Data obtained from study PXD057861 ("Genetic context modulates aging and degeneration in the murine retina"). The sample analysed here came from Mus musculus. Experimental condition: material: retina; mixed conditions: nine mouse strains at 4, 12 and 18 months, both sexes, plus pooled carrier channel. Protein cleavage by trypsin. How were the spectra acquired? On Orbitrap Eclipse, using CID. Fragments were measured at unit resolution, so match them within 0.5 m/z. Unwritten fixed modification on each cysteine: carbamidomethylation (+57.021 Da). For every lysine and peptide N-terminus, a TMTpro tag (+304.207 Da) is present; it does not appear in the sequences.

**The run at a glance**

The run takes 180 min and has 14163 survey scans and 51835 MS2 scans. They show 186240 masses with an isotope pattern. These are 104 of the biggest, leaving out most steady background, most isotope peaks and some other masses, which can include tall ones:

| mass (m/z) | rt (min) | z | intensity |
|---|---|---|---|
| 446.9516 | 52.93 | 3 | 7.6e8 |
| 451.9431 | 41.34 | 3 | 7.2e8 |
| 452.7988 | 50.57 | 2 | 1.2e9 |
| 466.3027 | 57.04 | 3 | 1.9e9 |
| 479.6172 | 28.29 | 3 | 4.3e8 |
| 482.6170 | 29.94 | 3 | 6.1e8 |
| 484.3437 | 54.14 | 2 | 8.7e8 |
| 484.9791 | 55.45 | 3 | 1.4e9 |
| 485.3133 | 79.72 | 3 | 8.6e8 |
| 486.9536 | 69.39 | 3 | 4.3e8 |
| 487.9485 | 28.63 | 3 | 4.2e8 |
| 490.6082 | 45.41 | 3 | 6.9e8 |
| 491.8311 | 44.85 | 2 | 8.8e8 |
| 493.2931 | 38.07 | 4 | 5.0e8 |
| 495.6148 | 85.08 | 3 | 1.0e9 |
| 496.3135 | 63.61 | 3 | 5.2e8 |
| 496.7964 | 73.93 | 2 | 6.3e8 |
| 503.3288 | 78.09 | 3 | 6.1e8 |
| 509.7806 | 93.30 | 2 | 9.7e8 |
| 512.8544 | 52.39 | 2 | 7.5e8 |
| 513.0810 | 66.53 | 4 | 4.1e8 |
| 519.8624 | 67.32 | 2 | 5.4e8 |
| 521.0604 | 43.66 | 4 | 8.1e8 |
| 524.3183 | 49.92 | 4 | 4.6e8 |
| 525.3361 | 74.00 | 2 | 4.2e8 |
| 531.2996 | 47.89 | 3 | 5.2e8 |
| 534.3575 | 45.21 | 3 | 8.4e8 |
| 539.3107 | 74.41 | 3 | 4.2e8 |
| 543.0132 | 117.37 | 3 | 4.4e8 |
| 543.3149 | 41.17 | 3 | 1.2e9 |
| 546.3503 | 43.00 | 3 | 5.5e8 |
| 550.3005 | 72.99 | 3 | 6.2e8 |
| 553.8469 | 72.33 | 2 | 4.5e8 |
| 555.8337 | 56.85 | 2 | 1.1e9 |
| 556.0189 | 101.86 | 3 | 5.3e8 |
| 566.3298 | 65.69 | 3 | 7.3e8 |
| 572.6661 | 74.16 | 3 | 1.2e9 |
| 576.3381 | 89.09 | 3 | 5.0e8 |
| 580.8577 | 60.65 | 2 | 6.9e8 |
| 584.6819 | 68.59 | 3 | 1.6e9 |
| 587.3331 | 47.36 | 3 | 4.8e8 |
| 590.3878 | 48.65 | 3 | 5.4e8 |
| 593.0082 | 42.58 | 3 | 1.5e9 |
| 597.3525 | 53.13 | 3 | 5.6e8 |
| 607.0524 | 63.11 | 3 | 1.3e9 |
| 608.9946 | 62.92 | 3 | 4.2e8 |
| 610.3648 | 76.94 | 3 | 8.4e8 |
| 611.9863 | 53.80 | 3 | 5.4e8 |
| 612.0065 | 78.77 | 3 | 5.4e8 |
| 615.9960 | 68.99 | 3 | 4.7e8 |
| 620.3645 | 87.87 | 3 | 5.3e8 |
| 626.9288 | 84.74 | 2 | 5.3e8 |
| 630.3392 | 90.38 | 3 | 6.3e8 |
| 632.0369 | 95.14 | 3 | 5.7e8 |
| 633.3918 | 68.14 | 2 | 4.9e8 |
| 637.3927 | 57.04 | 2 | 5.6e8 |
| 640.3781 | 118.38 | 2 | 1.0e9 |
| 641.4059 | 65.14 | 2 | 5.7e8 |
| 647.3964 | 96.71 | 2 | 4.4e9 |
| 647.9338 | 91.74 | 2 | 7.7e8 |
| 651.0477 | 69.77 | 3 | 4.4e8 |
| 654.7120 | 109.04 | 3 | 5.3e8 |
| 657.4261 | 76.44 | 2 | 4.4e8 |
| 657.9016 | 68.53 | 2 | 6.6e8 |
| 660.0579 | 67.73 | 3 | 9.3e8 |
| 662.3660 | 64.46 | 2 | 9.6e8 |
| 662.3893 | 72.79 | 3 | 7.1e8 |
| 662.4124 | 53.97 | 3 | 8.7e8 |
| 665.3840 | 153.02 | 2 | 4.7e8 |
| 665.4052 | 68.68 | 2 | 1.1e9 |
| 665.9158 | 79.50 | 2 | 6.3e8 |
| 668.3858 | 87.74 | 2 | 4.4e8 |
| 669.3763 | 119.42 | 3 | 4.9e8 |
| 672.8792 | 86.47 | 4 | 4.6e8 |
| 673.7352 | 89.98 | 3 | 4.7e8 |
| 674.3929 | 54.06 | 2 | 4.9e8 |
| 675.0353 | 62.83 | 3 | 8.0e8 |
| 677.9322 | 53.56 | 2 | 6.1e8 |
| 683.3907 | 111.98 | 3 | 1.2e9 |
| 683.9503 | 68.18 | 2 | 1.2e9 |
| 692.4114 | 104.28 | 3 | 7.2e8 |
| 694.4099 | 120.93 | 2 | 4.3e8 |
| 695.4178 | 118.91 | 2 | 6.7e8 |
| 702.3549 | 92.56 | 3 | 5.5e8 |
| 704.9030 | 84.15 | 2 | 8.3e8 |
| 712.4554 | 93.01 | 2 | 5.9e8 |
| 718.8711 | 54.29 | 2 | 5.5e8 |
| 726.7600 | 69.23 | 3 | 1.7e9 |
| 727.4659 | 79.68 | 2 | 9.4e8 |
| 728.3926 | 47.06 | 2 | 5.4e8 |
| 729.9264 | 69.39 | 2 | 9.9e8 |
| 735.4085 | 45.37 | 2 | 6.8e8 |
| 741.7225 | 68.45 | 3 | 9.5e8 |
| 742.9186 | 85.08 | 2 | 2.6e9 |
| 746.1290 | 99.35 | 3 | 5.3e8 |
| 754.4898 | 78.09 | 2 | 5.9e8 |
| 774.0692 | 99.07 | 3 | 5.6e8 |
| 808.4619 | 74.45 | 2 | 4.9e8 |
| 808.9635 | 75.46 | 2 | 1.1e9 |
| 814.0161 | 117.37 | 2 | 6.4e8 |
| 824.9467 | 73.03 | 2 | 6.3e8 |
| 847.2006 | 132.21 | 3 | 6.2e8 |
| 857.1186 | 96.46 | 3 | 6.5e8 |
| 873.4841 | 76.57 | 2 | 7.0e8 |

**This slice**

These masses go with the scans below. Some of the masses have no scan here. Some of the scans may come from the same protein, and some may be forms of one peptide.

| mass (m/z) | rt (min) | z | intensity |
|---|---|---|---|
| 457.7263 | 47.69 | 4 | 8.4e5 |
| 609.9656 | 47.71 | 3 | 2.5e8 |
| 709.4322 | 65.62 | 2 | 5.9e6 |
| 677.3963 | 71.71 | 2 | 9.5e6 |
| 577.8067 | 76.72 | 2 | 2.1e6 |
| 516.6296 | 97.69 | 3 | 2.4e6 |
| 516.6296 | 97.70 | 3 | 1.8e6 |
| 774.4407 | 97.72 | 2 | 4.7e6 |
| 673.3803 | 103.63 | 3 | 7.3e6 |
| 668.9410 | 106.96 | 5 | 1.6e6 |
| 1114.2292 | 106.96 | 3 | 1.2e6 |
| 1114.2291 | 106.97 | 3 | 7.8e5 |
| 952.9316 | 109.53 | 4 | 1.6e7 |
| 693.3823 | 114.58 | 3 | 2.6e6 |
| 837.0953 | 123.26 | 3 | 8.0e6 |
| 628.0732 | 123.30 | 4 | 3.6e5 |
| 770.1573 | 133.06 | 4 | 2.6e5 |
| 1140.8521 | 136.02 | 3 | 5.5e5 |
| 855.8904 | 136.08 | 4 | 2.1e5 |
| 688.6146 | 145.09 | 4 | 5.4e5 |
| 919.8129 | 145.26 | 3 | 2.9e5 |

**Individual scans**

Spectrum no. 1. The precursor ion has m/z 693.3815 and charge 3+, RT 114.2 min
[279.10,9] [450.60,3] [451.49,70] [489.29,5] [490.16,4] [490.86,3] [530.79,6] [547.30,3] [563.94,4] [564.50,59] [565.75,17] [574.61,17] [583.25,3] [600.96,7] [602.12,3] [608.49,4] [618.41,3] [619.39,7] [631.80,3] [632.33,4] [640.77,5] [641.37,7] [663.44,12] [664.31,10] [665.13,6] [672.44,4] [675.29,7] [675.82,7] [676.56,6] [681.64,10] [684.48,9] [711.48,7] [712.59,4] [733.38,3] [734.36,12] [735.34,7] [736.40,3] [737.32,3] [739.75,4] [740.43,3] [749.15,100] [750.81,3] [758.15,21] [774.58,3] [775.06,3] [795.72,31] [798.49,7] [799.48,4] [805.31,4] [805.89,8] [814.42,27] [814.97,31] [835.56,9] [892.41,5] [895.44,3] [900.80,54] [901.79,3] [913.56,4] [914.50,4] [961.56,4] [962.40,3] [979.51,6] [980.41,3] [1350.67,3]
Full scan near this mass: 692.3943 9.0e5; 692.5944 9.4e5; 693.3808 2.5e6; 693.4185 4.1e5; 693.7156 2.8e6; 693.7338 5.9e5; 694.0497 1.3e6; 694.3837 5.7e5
Peaks accounted for: {"y1 +K": 451.49, "y2 +L": 564.50, "y3 +F": 711.48, "y4 +S": 798.49, "y5 +D": 913.56, "b4": 663.44, "b5 +A": 734.36, "b6 +T": 835.56, "b8 +GS": 979.51, "b11++ +WDS": 684.48, "b13++ +FL": 814.42, "b8-H2O": 961.56, "b9-H2O++": 574.61, "b12-H2O++ or y11-H2O++": 749.15, "y11++ or b12++": 758.15, "b13-H2O++ or b13-NH3++": 805.89, "y3 isotope": 712.59, "b5 isotope": 735.34, "y4 isotope": 799.48, "b8 isotope": 980.41}
Leading candidate: GMAVATGSWDSFLK - secure, 99%
Source protein: Guanine nucleotide-binding protein G(I)/G(S)/G(T) subunit beta-1 (Gnb1, P62874) (or a close relative)

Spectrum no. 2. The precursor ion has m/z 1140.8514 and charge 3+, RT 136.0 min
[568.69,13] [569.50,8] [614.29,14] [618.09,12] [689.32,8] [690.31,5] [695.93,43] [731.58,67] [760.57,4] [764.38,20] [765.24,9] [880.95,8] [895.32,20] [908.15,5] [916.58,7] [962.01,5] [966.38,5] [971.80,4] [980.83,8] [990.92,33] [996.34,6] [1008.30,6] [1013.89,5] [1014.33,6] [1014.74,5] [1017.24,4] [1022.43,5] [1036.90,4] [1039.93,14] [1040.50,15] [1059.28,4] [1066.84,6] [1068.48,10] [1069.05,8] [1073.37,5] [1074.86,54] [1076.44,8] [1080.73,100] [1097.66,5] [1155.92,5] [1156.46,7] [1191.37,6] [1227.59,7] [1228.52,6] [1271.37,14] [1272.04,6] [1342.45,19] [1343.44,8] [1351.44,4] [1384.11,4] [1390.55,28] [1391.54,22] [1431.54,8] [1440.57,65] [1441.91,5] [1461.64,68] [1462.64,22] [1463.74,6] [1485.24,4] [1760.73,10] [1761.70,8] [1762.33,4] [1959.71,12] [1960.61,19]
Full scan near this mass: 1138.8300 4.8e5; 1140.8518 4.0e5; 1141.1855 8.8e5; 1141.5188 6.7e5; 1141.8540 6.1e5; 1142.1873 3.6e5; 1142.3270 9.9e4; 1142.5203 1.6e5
Peaks accounted for: {"y11": 1271.37, "y12 +A": 1342.45, "y18": 1959.71, "b4": 764.38, "b5 +M": 895.32, "b6 +T": 996.34, "b7 +C": 1156.46, "b8 +A": 1227.59, "b8++": 614.29, "b9 +Y": 1390.55, "b9++": 695.93, "b10 +A": 1461.64, "b10++": 731.58, "b15++": 990.92, "b16++ +V": 1039.93, "b18++ +AC": 1155.92, "b24++": 1440.57, "b24-H2O++ or b24-NH3++": 1431.54, "b4 isotope": 765.24, "b8 isotope": 1228.52, "y12 isotope": 1343.44, "b9 isotope": 1391.54, "b10 isotope": 1462.64}
Leading candidate: SSWVMTCAYAPSGNYVACGGLDNICSIY - probable, 90%
Source protein: Guanine nucleotide-binding protein G(I)/G(S)/G(T) subunit beta-1 (Gnb1, P62874) (or a close relative)

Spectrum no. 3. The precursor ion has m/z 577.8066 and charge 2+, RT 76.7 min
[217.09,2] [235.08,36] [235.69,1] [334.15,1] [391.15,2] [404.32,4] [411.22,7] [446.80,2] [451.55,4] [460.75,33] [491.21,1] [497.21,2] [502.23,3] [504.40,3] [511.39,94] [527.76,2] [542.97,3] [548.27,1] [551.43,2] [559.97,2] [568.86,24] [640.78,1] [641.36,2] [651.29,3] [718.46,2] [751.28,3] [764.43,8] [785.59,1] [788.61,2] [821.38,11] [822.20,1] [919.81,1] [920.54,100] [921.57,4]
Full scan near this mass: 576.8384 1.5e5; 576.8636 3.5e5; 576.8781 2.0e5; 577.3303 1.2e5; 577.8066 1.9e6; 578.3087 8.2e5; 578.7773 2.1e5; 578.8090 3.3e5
Peaks accounted for: {"y2 +TD": 235.08, "y3 +V": 334.15, "y5 +LG": 504.40, "y7 +SC": 751.28, "b1 +V": 404.32, "b3 +SC": 651.29, "b4 +L": 764.43, "b5 +G": 821.38, "b6 +V": 920.54, "precursor-H2O++": 568.86, "b5 isotope": 822.20, "b6 isotope": 921.57}
Leading candidate: VSCLGVTD - secure, 99%
Source protein: Guanine nucleotide-binding protein G(I)/G(S)/G(T) subunit beta-1 (Gnb1, P62874) (or a close relative)

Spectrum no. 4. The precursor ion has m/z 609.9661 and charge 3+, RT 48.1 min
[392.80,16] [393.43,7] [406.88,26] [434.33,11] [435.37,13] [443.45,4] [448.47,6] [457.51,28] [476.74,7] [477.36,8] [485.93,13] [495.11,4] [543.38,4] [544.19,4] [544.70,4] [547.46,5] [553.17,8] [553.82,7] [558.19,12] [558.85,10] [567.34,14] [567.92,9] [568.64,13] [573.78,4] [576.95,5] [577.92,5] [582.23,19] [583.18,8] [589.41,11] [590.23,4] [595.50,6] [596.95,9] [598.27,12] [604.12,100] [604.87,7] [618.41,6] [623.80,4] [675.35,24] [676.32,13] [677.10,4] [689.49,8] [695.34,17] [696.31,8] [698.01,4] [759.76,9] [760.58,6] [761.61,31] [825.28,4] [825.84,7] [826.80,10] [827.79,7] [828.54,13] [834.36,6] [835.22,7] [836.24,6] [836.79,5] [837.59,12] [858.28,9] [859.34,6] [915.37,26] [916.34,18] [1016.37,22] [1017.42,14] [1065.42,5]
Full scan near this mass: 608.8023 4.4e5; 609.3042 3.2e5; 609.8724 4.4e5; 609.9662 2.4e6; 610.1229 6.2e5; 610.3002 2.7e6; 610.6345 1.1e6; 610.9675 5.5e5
Peaks accounted for: {"y3 +CCR": 495.11, "y4 +S": 582.23, "y5 +L": 695.34, "y6 +Y": 858.28, "y7 +G": 915.37, "y8 +T": 1016.37, "y12++": 698.01, "b1 +E": 434.33, "b2 +L": 547.46, "b3 +A": 618.41, "b4 +G": 675.35, "b5++ +H": 406.88, "b6++ +T": 457.51, "b7++ +G": 485.93, "b8++ +Y": 567.34, "b9++ +L": 623.80, "y10-H2O++": 596.95, "precursor-H2O+++": 604.12, "y4 isotope": 583.18, "b4 isotope": 676.32, "y5 isotope": 696.31, "y7 isotope": 916.34, "y8 isotope": 1017.42}
Leading candidate: ELAGHTGYLSCCR - secure, 99%
Source protein: Guanine nucleotide-binding protein G(I)/G(S)/G(T) subunit beta-1 (Gnb1, P62874)

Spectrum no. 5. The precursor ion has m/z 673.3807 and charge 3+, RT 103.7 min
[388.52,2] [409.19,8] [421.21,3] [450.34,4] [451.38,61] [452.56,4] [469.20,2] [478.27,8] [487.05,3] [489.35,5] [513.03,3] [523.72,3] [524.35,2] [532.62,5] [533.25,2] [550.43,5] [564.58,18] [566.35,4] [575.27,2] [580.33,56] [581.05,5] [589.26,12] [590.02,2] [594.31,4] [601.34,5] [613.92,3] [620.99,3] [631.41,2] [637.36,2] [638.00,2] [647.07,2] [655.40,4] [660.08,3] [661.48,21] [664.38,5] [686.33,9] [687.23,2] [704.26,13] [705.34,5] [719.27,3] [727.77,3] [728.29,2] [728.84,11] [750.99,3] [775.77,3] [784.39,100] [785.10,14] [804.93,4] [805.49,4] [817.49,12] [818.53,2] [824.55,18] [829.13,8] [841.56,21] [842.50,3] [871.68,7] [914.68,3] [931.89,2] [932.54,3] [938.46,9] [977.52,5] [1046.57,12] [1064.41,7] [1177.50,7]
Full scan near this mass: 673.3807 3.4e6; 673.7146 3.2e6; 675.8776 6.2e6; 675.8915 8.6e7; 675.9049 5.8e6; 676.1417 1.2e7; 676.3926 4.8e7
Peaks accounted for: {"y1 +K": 451.38, "y2 +L": 564.58, "y4 +YN": 841.56, "y5++ +I": 478.27, "y7++ +CS": 601.34, "y11++": 829.13, "b4": 704.26, "b5 +I": 817.49, "b5++": 409.19, "b6 +C": 977.52, "b6++": 489.35, "b7 +S": 1064.41, "b8 +I": 1177.50, "b8++": 589.26, "b11++ +YNL": 784.39, "y3-NH3": 661.48, "y4-NH3": 824.55, "b4-H2O": 686.33, "b7-H2O": 1046.57, "b8-H2O++": 580.33, "y1 isotope": 452.56, "b4-H2O isotope": 687.23, "b4 isotope": 705.34, "b5 isotope": 818.53, "y4 isotope": 842.50}
Leading candidate: GLDNICSIYNLK - secure, 99%
Source protein: Guanine nucleotide-binding protein G(I)/G(S)/G(T) subunit beta-1 (Gnb1, P62874) (or a close relative)

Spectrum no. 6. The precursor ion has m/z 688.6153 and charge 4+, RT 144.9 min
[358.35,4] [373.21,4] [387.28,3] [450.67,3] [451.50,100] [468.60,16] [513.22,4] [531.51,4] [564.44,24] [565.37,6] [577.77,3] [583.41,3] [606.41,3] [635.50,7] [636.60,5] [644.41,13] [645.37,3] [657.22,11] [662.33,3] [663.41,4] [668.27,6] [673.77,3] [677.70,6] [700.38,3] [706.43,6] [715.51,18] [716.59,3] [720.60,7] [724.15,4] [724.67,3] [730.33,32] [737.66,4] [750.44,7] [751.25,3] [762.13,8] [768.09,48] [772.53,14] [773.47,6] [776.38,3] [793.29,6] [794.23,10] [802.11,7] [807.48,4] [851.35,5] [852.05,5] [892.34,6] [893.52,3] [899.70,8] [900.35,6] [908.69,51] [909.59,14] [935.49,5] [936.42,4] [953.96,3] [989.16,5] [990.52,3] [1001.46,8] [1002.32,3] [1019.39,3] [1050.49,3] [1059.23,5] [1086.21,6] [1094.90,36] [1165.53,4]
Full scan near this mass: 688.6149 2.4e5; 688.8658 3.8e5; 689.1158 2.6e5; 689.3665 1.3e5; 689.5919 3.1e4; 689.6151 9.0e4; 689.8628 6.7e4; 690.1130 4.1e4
Peaks accounted for: {"y1 +K": 451.50, "y2 +L": 564.44, "y3 +A": 635.50, "y4 +D": 750.44, "y12++": 908.69, "y13++ +Y": 990.52, "b2 +LL": 531.51, "b3 +L": 644.41, "b4 +A": 715.51, "b5 +G": 772.53, "b9++": 657.22, "b14++": 1001.46, "b16++ +DA": 1094.90, "y10++ or b11++": 794.23, "y2 isotope": 565.37, "b3 isotope": 645.37, "b4 isotope": 716.59, "y4 isotope": 751.25, "b5 isotope": 773.47}
Leading candidate: LLLAGYDDFNCNVW[Oxidation]DALK - uncertain, 55%
Source protein: Guanine nucleotide-binding protein G(I)/G(S)/G(T) subunit beta-1 (Gnb1, P62874), if the peptide is right

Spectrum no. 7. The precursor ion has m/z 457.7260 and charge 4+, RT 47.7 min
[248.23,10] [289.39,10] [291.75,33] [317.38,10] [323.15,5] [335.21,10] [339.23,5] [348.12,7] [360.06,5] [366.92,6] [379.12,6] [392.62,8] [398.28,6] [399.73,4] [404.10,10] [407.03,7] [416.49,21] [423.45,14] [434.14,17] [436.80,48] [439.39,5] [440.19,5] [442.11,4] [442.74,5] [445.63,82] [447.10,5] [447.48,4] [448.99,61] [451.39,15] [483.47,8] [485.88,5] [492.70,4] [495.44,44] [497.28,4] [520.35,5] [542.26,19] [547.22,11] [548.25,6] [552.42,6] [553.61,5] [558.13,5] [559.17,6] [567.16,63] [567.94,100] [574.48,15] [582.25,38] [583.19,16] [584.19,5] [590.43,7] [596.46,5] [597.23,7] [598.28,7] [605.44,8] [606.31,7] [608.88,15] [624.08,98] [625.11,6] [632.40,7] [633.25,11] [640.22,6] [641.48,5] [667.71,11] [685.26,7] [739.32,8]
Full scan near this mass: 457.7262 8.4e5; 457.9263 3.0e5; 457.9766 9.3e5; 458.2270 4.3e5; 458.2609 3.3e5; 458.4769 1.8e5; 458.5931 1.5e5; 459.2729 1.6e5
The same neutral mass as scan 4, in a different charge state and at about the same time. Recurring here: scan 4's b1, b2, b8++, b9++, y3 and y4.
Peaks accounted for: {"y2 +CR": 335.21, "y3 +C": 495.44, "y3++": 248.23, "y4 +S": 582.25, "y4++": 291.75, "b1 +E": 434.14, "b2 +L": 547.22, "b8++": 567.16, "b9++ +L": 624.08, "b10++ +S": 667.71, "a3": 590.43, "y4 isotope": 583.19}
Leading candidate: ELAGHTGYLSCCR - probable, 95%
Source protein: Guanine nucleotide-binding protein G(I)/G(S)/G(T) subunit beta-1 (Gnb1, P62874)

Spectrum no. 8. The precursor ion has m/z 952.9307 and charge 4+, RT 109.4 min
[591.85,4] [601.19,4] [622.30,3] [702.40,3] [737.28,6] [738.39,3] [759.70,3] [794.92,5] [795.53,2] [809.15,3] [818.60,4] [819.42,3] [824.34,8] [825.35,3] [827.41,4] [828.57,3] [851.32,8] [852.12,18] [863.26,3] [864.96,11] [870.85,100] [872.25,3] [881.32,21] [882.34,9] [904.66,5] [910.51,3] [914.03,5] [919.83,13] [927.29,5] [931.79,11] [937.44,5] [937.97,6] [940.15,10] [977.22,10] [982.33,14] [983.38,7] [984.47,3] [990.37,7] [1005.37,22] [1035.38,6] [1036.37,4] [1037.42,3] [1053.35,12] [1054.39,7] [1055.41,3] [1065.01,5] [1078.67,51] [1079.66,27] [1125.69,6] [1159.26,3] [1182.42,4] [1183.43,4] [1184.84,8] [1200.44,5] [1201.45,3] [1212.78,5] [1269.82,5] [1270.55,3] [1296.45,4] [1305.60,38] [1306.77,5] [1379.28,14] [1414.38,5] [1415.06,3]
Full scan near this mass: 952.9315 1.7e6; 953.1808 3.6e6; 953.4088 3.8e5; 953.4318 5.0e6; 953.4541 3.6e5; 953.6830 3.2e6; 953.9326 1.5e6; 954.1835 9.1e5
Peaks accounted for: no ion series assigned
Leading candidate: not identified

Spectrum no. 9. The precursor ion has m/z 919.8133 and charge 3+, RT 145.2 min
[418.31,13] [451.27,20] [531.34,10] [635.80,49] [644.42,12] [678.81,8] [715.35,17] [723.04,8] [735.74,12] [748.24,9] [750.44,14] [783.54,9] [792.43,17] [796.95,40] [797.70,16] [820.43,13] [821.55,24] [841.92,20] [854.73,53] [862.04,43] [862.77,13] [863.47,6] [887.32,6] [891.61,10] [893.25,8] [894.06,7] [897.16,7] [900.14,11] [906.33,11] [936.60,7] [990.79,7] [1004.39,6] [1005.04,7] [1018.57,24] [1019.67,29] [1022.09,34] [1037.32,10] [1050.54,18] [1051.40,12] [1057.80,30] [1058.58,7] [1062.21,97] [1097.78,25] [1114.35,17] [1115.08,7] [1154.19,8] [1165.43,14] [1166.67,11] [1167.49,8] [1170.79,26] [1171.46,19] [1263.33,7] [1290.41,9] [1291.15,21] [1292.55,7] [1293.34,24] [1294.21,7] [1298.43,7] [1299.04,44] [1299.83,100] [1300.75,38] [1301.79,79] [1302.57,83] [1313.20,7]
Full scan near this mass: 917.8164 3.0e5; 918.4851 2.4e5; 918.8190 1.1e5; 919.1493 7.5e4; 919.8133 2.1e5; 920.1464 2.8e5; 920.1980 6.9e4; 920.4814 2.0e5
Peaks accounted for: no ion series assigned
Leading candidate: unassigned

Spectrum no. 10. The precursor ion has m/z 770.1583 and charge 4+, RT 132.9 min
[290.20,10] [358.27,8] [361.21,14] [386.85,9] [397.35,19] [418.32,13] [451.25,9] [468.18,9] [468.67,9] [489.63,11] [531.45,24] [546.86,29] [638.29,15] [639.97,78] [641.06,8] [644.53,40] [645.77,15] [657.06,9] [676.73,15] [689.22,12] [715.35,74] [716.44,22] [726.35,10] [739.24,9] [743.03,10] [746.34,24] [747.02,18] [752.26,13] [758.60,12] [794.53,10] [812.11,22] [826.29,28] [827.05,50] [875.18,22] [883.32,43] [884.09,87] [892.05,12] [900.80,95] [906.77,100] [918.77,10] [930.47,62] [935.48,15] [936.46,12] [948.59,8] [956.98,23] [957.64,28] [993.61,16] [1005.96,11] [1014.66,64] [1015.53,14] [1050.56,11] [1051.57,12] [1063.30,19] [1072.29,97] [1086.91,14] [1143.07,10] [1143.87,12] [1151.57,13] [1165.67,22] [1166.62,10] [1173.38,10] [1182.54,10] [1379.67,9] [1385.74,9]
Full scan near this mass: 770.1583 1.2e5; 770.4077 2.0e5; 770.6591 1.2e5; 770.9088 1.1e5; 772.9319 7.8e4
Peaks accounted for: {"y2 +DR": 290.20, "y3 +A": 361.21, "y4++ +K": 397.35, "y5 +L": 906.77, "y7++ +DA": 546.86, "y8++ +W": 639.97, "y10++ +NV": 746.34, "y12++ +NC": 883.32, "y13++ +F": 956.98, "y14++ +D": 1014.66, "y15++ +D": 1072.29, "y15+++": 715.35, "b1 +L": 418.32, "b2 +L": 531.45, "b3 +L": 644.53, "b8": 1165.67, "b13++": 900.80, "b14++ +W": 993.61, "b16++ +DA": 1086.91, "b17++ +L": 1143.07, "b19-H2O++": 1385.74, "b8 isotope": 1166.62}
Leading candidate: LLLAGYDDFNCNVWDALKADR - secure, 99%
Source protein: Guanine nucleotide-binding protein G(I)/G(S)/G(T) subunit beta-1 (Gnb1, P62874)

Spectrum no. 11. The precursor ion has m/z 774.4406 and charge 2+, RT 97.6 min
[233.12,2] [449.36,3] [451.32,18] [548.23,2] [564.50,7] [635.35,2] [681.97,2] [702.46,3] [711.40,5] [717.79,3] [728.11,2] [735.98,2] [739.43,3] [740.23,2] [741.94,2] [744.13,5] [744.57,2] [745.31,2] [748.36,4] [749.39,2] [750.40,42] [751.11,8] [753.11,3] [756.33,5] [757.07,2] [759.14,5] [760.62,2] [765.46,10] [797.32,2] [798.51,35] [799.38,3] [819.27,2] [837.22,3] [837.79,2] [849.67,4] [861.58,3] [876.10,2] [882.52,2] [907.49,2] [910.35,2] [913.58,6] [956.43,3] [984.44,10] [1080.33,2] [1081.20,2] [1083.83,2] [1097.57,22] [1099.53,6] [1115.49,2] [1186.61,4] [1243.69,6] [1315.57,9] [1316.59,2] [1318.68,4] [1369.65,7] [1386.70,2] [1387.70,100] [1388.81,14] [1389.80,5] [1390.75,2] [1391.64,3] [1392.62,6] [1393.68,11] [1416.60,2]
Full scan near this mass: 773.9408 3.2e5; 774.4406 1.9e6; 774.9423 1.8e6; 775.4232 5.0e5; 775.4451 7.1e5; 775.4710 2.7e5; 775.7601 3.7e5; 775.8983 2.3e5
Relative to scan 1, this peptide measures about 530.26 Da lighter. Shared peaks include that scan's y1, y2, y3, y4 and y5. Moved by the same mass: that scan's b8 to 449.36 (b2 here).
Peaks accounted for: {"y1 +K": 451.32, "y2 +L": 564.50, "y3 +F": 711.40, "y4 +S": 798.51, "y5 +D": 913.58, "y6 +W": 1099.53, "y7 +S": 1186.61, "b2 +GS": 449.36, "b3 +W": 635.35, "b4 +D": 750.40, "b6 +SF": 984.44, "b7 +L": 1097.57, "a6": 956.43, "precursor-H2O++": 765.46, "y4 isotope": 799.38}
Leading candidate: GSWDSFLK - secure, 99%
Source protein: Guanine nucleotide-binding protein G(I)/G(S)/G(T) subunit beta-1 (Gnb1, P62874) (or a close relative)

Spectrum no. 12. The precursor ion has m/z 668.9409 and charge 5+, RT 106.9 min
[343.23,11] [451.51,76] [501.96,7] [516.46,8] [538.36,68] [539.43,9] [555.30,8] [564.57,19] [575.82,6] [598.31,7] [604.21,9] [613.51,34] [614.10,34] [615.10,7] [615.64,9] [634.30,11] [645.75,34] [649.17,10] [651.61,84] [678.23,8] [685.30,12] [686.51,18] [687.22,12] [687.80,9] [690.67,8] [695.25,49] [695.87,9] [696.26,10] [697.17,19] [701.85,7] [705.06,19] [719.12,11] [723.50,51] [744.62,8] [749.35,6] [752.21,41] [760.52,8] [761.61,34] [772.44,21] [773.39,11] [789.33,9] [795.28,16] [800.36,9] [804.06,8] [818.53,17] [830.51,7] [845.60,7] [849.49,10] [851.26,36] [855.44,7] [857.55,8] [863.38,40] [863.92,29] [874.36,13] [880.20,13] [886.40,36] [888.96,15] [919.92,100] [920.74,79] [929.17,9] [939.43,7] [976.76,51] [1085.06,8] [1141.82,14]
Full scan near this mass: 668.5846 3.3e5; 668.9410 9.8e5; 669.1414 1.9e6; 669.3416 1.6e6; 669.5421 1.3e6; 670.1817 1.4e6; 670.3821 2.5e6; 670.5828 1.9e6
Peaks accounted for: {"y1 +K": 451.51, "y2 +S": 538.36, "y3 +F": 685.30, "y3++": 343.23, "y4 +S": 772.44, "y9++": 615.64, "y11++ +IC": 752.21, "y16+++": 690.67, "b12++": 863.38, "b13++ +I": 919.92, "b14++ +I": 976.76, "b16++ +CG": 1085.06, "b17++ +I": 1141.82, "y2 isotope": 539.43, "y4 isotope": 773.39}
Leading candidate: ADQELM[Oxidation]TYSHDNIICGITSVSFSK - secure, 99%
Source protein: Guanine nucleotide-binding protein G(I)/G(S)/G(T) subunit beta-1 (Gnb1, P62874)

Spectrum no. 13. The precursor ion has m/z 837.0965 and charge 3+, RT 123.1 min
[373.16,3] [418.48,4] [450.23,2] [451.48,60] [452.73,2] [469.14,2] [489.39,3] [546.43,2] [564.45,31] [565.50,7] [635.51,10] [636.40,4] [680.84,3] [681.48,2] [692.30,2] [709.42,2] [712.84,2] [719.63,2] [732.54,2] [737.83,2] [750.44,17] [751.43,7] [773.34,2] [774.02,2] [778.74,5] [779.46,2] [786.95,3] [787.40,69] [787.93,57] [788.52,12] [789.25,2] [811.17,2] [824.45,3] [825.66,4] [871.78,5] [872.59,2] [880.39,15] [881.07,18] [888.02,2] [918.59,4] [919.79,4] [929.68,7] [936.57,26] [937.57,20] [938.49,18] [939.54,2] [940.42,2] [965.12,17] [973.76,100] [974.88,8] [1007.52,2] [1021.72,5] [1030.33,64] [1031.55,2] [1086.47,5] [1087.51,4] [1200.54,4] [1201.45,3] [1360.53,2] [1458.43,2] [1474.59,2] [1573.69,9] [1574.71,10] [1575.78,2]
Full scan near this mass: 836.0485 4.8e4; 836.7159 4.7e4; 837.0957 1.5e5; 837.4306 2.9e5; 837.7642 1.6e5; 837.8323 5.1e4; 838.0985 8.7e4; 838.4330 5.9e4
Peaks accounted for: {"y1 +K": 451.48, "y2 +L": 564.45, "y3 +A": 635.51, "y4 +D": 750.44, "y5 +W": 936.57, "b1 +L": 418.48, "b2 +A": 489.39, "b4 +GY": 709.42, "b5 +D": 824.45, "b7 +DF": 1086.47, "b8 +N": 1200.54, "b9 +C": 1360.53, "b9++": 680.84, "b10 +N": 1474.59, "b10++": 737.83, "b11 +V": 1573.69, "b11++": 787.40, "b12++ +W": 880.39, "b14++ +DA": 973.76, "b15++ +L": 1030.33, "y5-H2O": 918.59, "y2 isotope": 565.50, "y3 isotope": 636.40, "y4 isotope": 751.43, "y5 isotope": 937.57, "b7 isotope": 1087.51, "b8 isotope": 1201.45, "b11 isotope": 1574.71}
Leading candidate: LAGYDDFNCNVWDALK - secure, 99%
Source protein: Guanine nucleotide-binding protein G(I)/G(S)/G(T) subunit beta-1 (Gnb1, P62874)

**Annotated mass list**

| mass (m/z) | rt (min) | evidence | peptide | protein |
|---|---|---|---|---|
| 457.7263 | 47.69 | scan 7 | ELAGHTGYLSCCR | Gnb1 |
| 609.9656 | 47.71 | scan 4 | ELAGHTGYLSCCR | Gnb1 |
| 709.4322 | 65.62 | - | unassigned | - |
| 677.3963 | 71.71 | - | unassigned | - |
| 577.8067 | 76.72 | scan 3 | VSCLGVTD | Gnb1 (or a close relative) |
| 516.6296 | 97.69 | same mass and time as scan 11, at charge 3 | GSWDSFLK | Gnb1 (or a close relative) |
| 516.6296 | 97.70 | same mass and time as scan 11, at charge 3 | GSWDSFLK | Gnb1 (or a close relative) |
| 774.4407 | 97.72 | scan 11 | GSWDSFLK | Gnb1 (or a close relative) |
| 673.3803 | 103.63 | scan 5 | GLDNICSIYNLK | Gnb1 (or a close relative) |
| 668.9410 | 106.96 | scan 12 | ADQELM[Oxidation]TYSHDNIICGITSVSFSK | Gnb1 |
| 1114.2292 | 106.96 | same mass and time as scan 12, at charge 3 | ADQELM[Oxidation]TYSHDNIICGITSVSFSK | Gnb1 |
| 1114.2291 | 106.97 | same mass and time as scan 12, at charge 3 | ADQELM[Oxidation]TYSHDNIICGITSVSFSK | Gnb1 |
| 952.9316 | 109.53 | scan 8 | unassigned | - |
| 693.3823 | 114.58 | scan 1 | GMAVATGSWDSFLK | Gnb1 (or a close relative) |
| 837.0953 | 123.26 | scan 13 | LAGYDDFNCNVWDALK | Gnb1 |
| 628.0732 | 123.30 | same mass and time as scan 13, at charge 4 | LAGYDDFNCNVWDALK | Gnb1 |
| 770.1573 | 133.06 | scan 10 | LLLAGYDDFNCNVWDALKADR | Gnb1 |
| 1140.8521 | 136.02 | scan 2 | SSWVMTCAYAPSGNYVACGGLDNICSIY | Gnb1 (or a close relative) |
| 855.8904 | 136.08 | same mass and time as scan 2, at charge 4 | SSWVMTCAYAPSGNYVACGGLDNICSIY | Gnb1 (or a close relative) |
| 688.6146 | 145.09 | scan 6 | LLLAGYDDFNCNVW[Oxidation]DALK (uncertain) | Gnb1, if the peptide is right |
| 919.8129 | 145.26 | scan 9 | unassigned | - |

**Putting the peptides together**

- Scans 1, 2, 3, 4, 5, 7, 10, 11, 12 and 13: 9 peptides of Guanine nucleotide-binding protein G(I)/G(S)/G(T) subunit beta-1 (Gnb1, P62874). These scans cover residues 97-127, 138-150, 257-280, 284-304, 315-322 and 324-337 of its 340 residues. 5 of the peptides could also come from a close relative. Scan 6 may belong here too.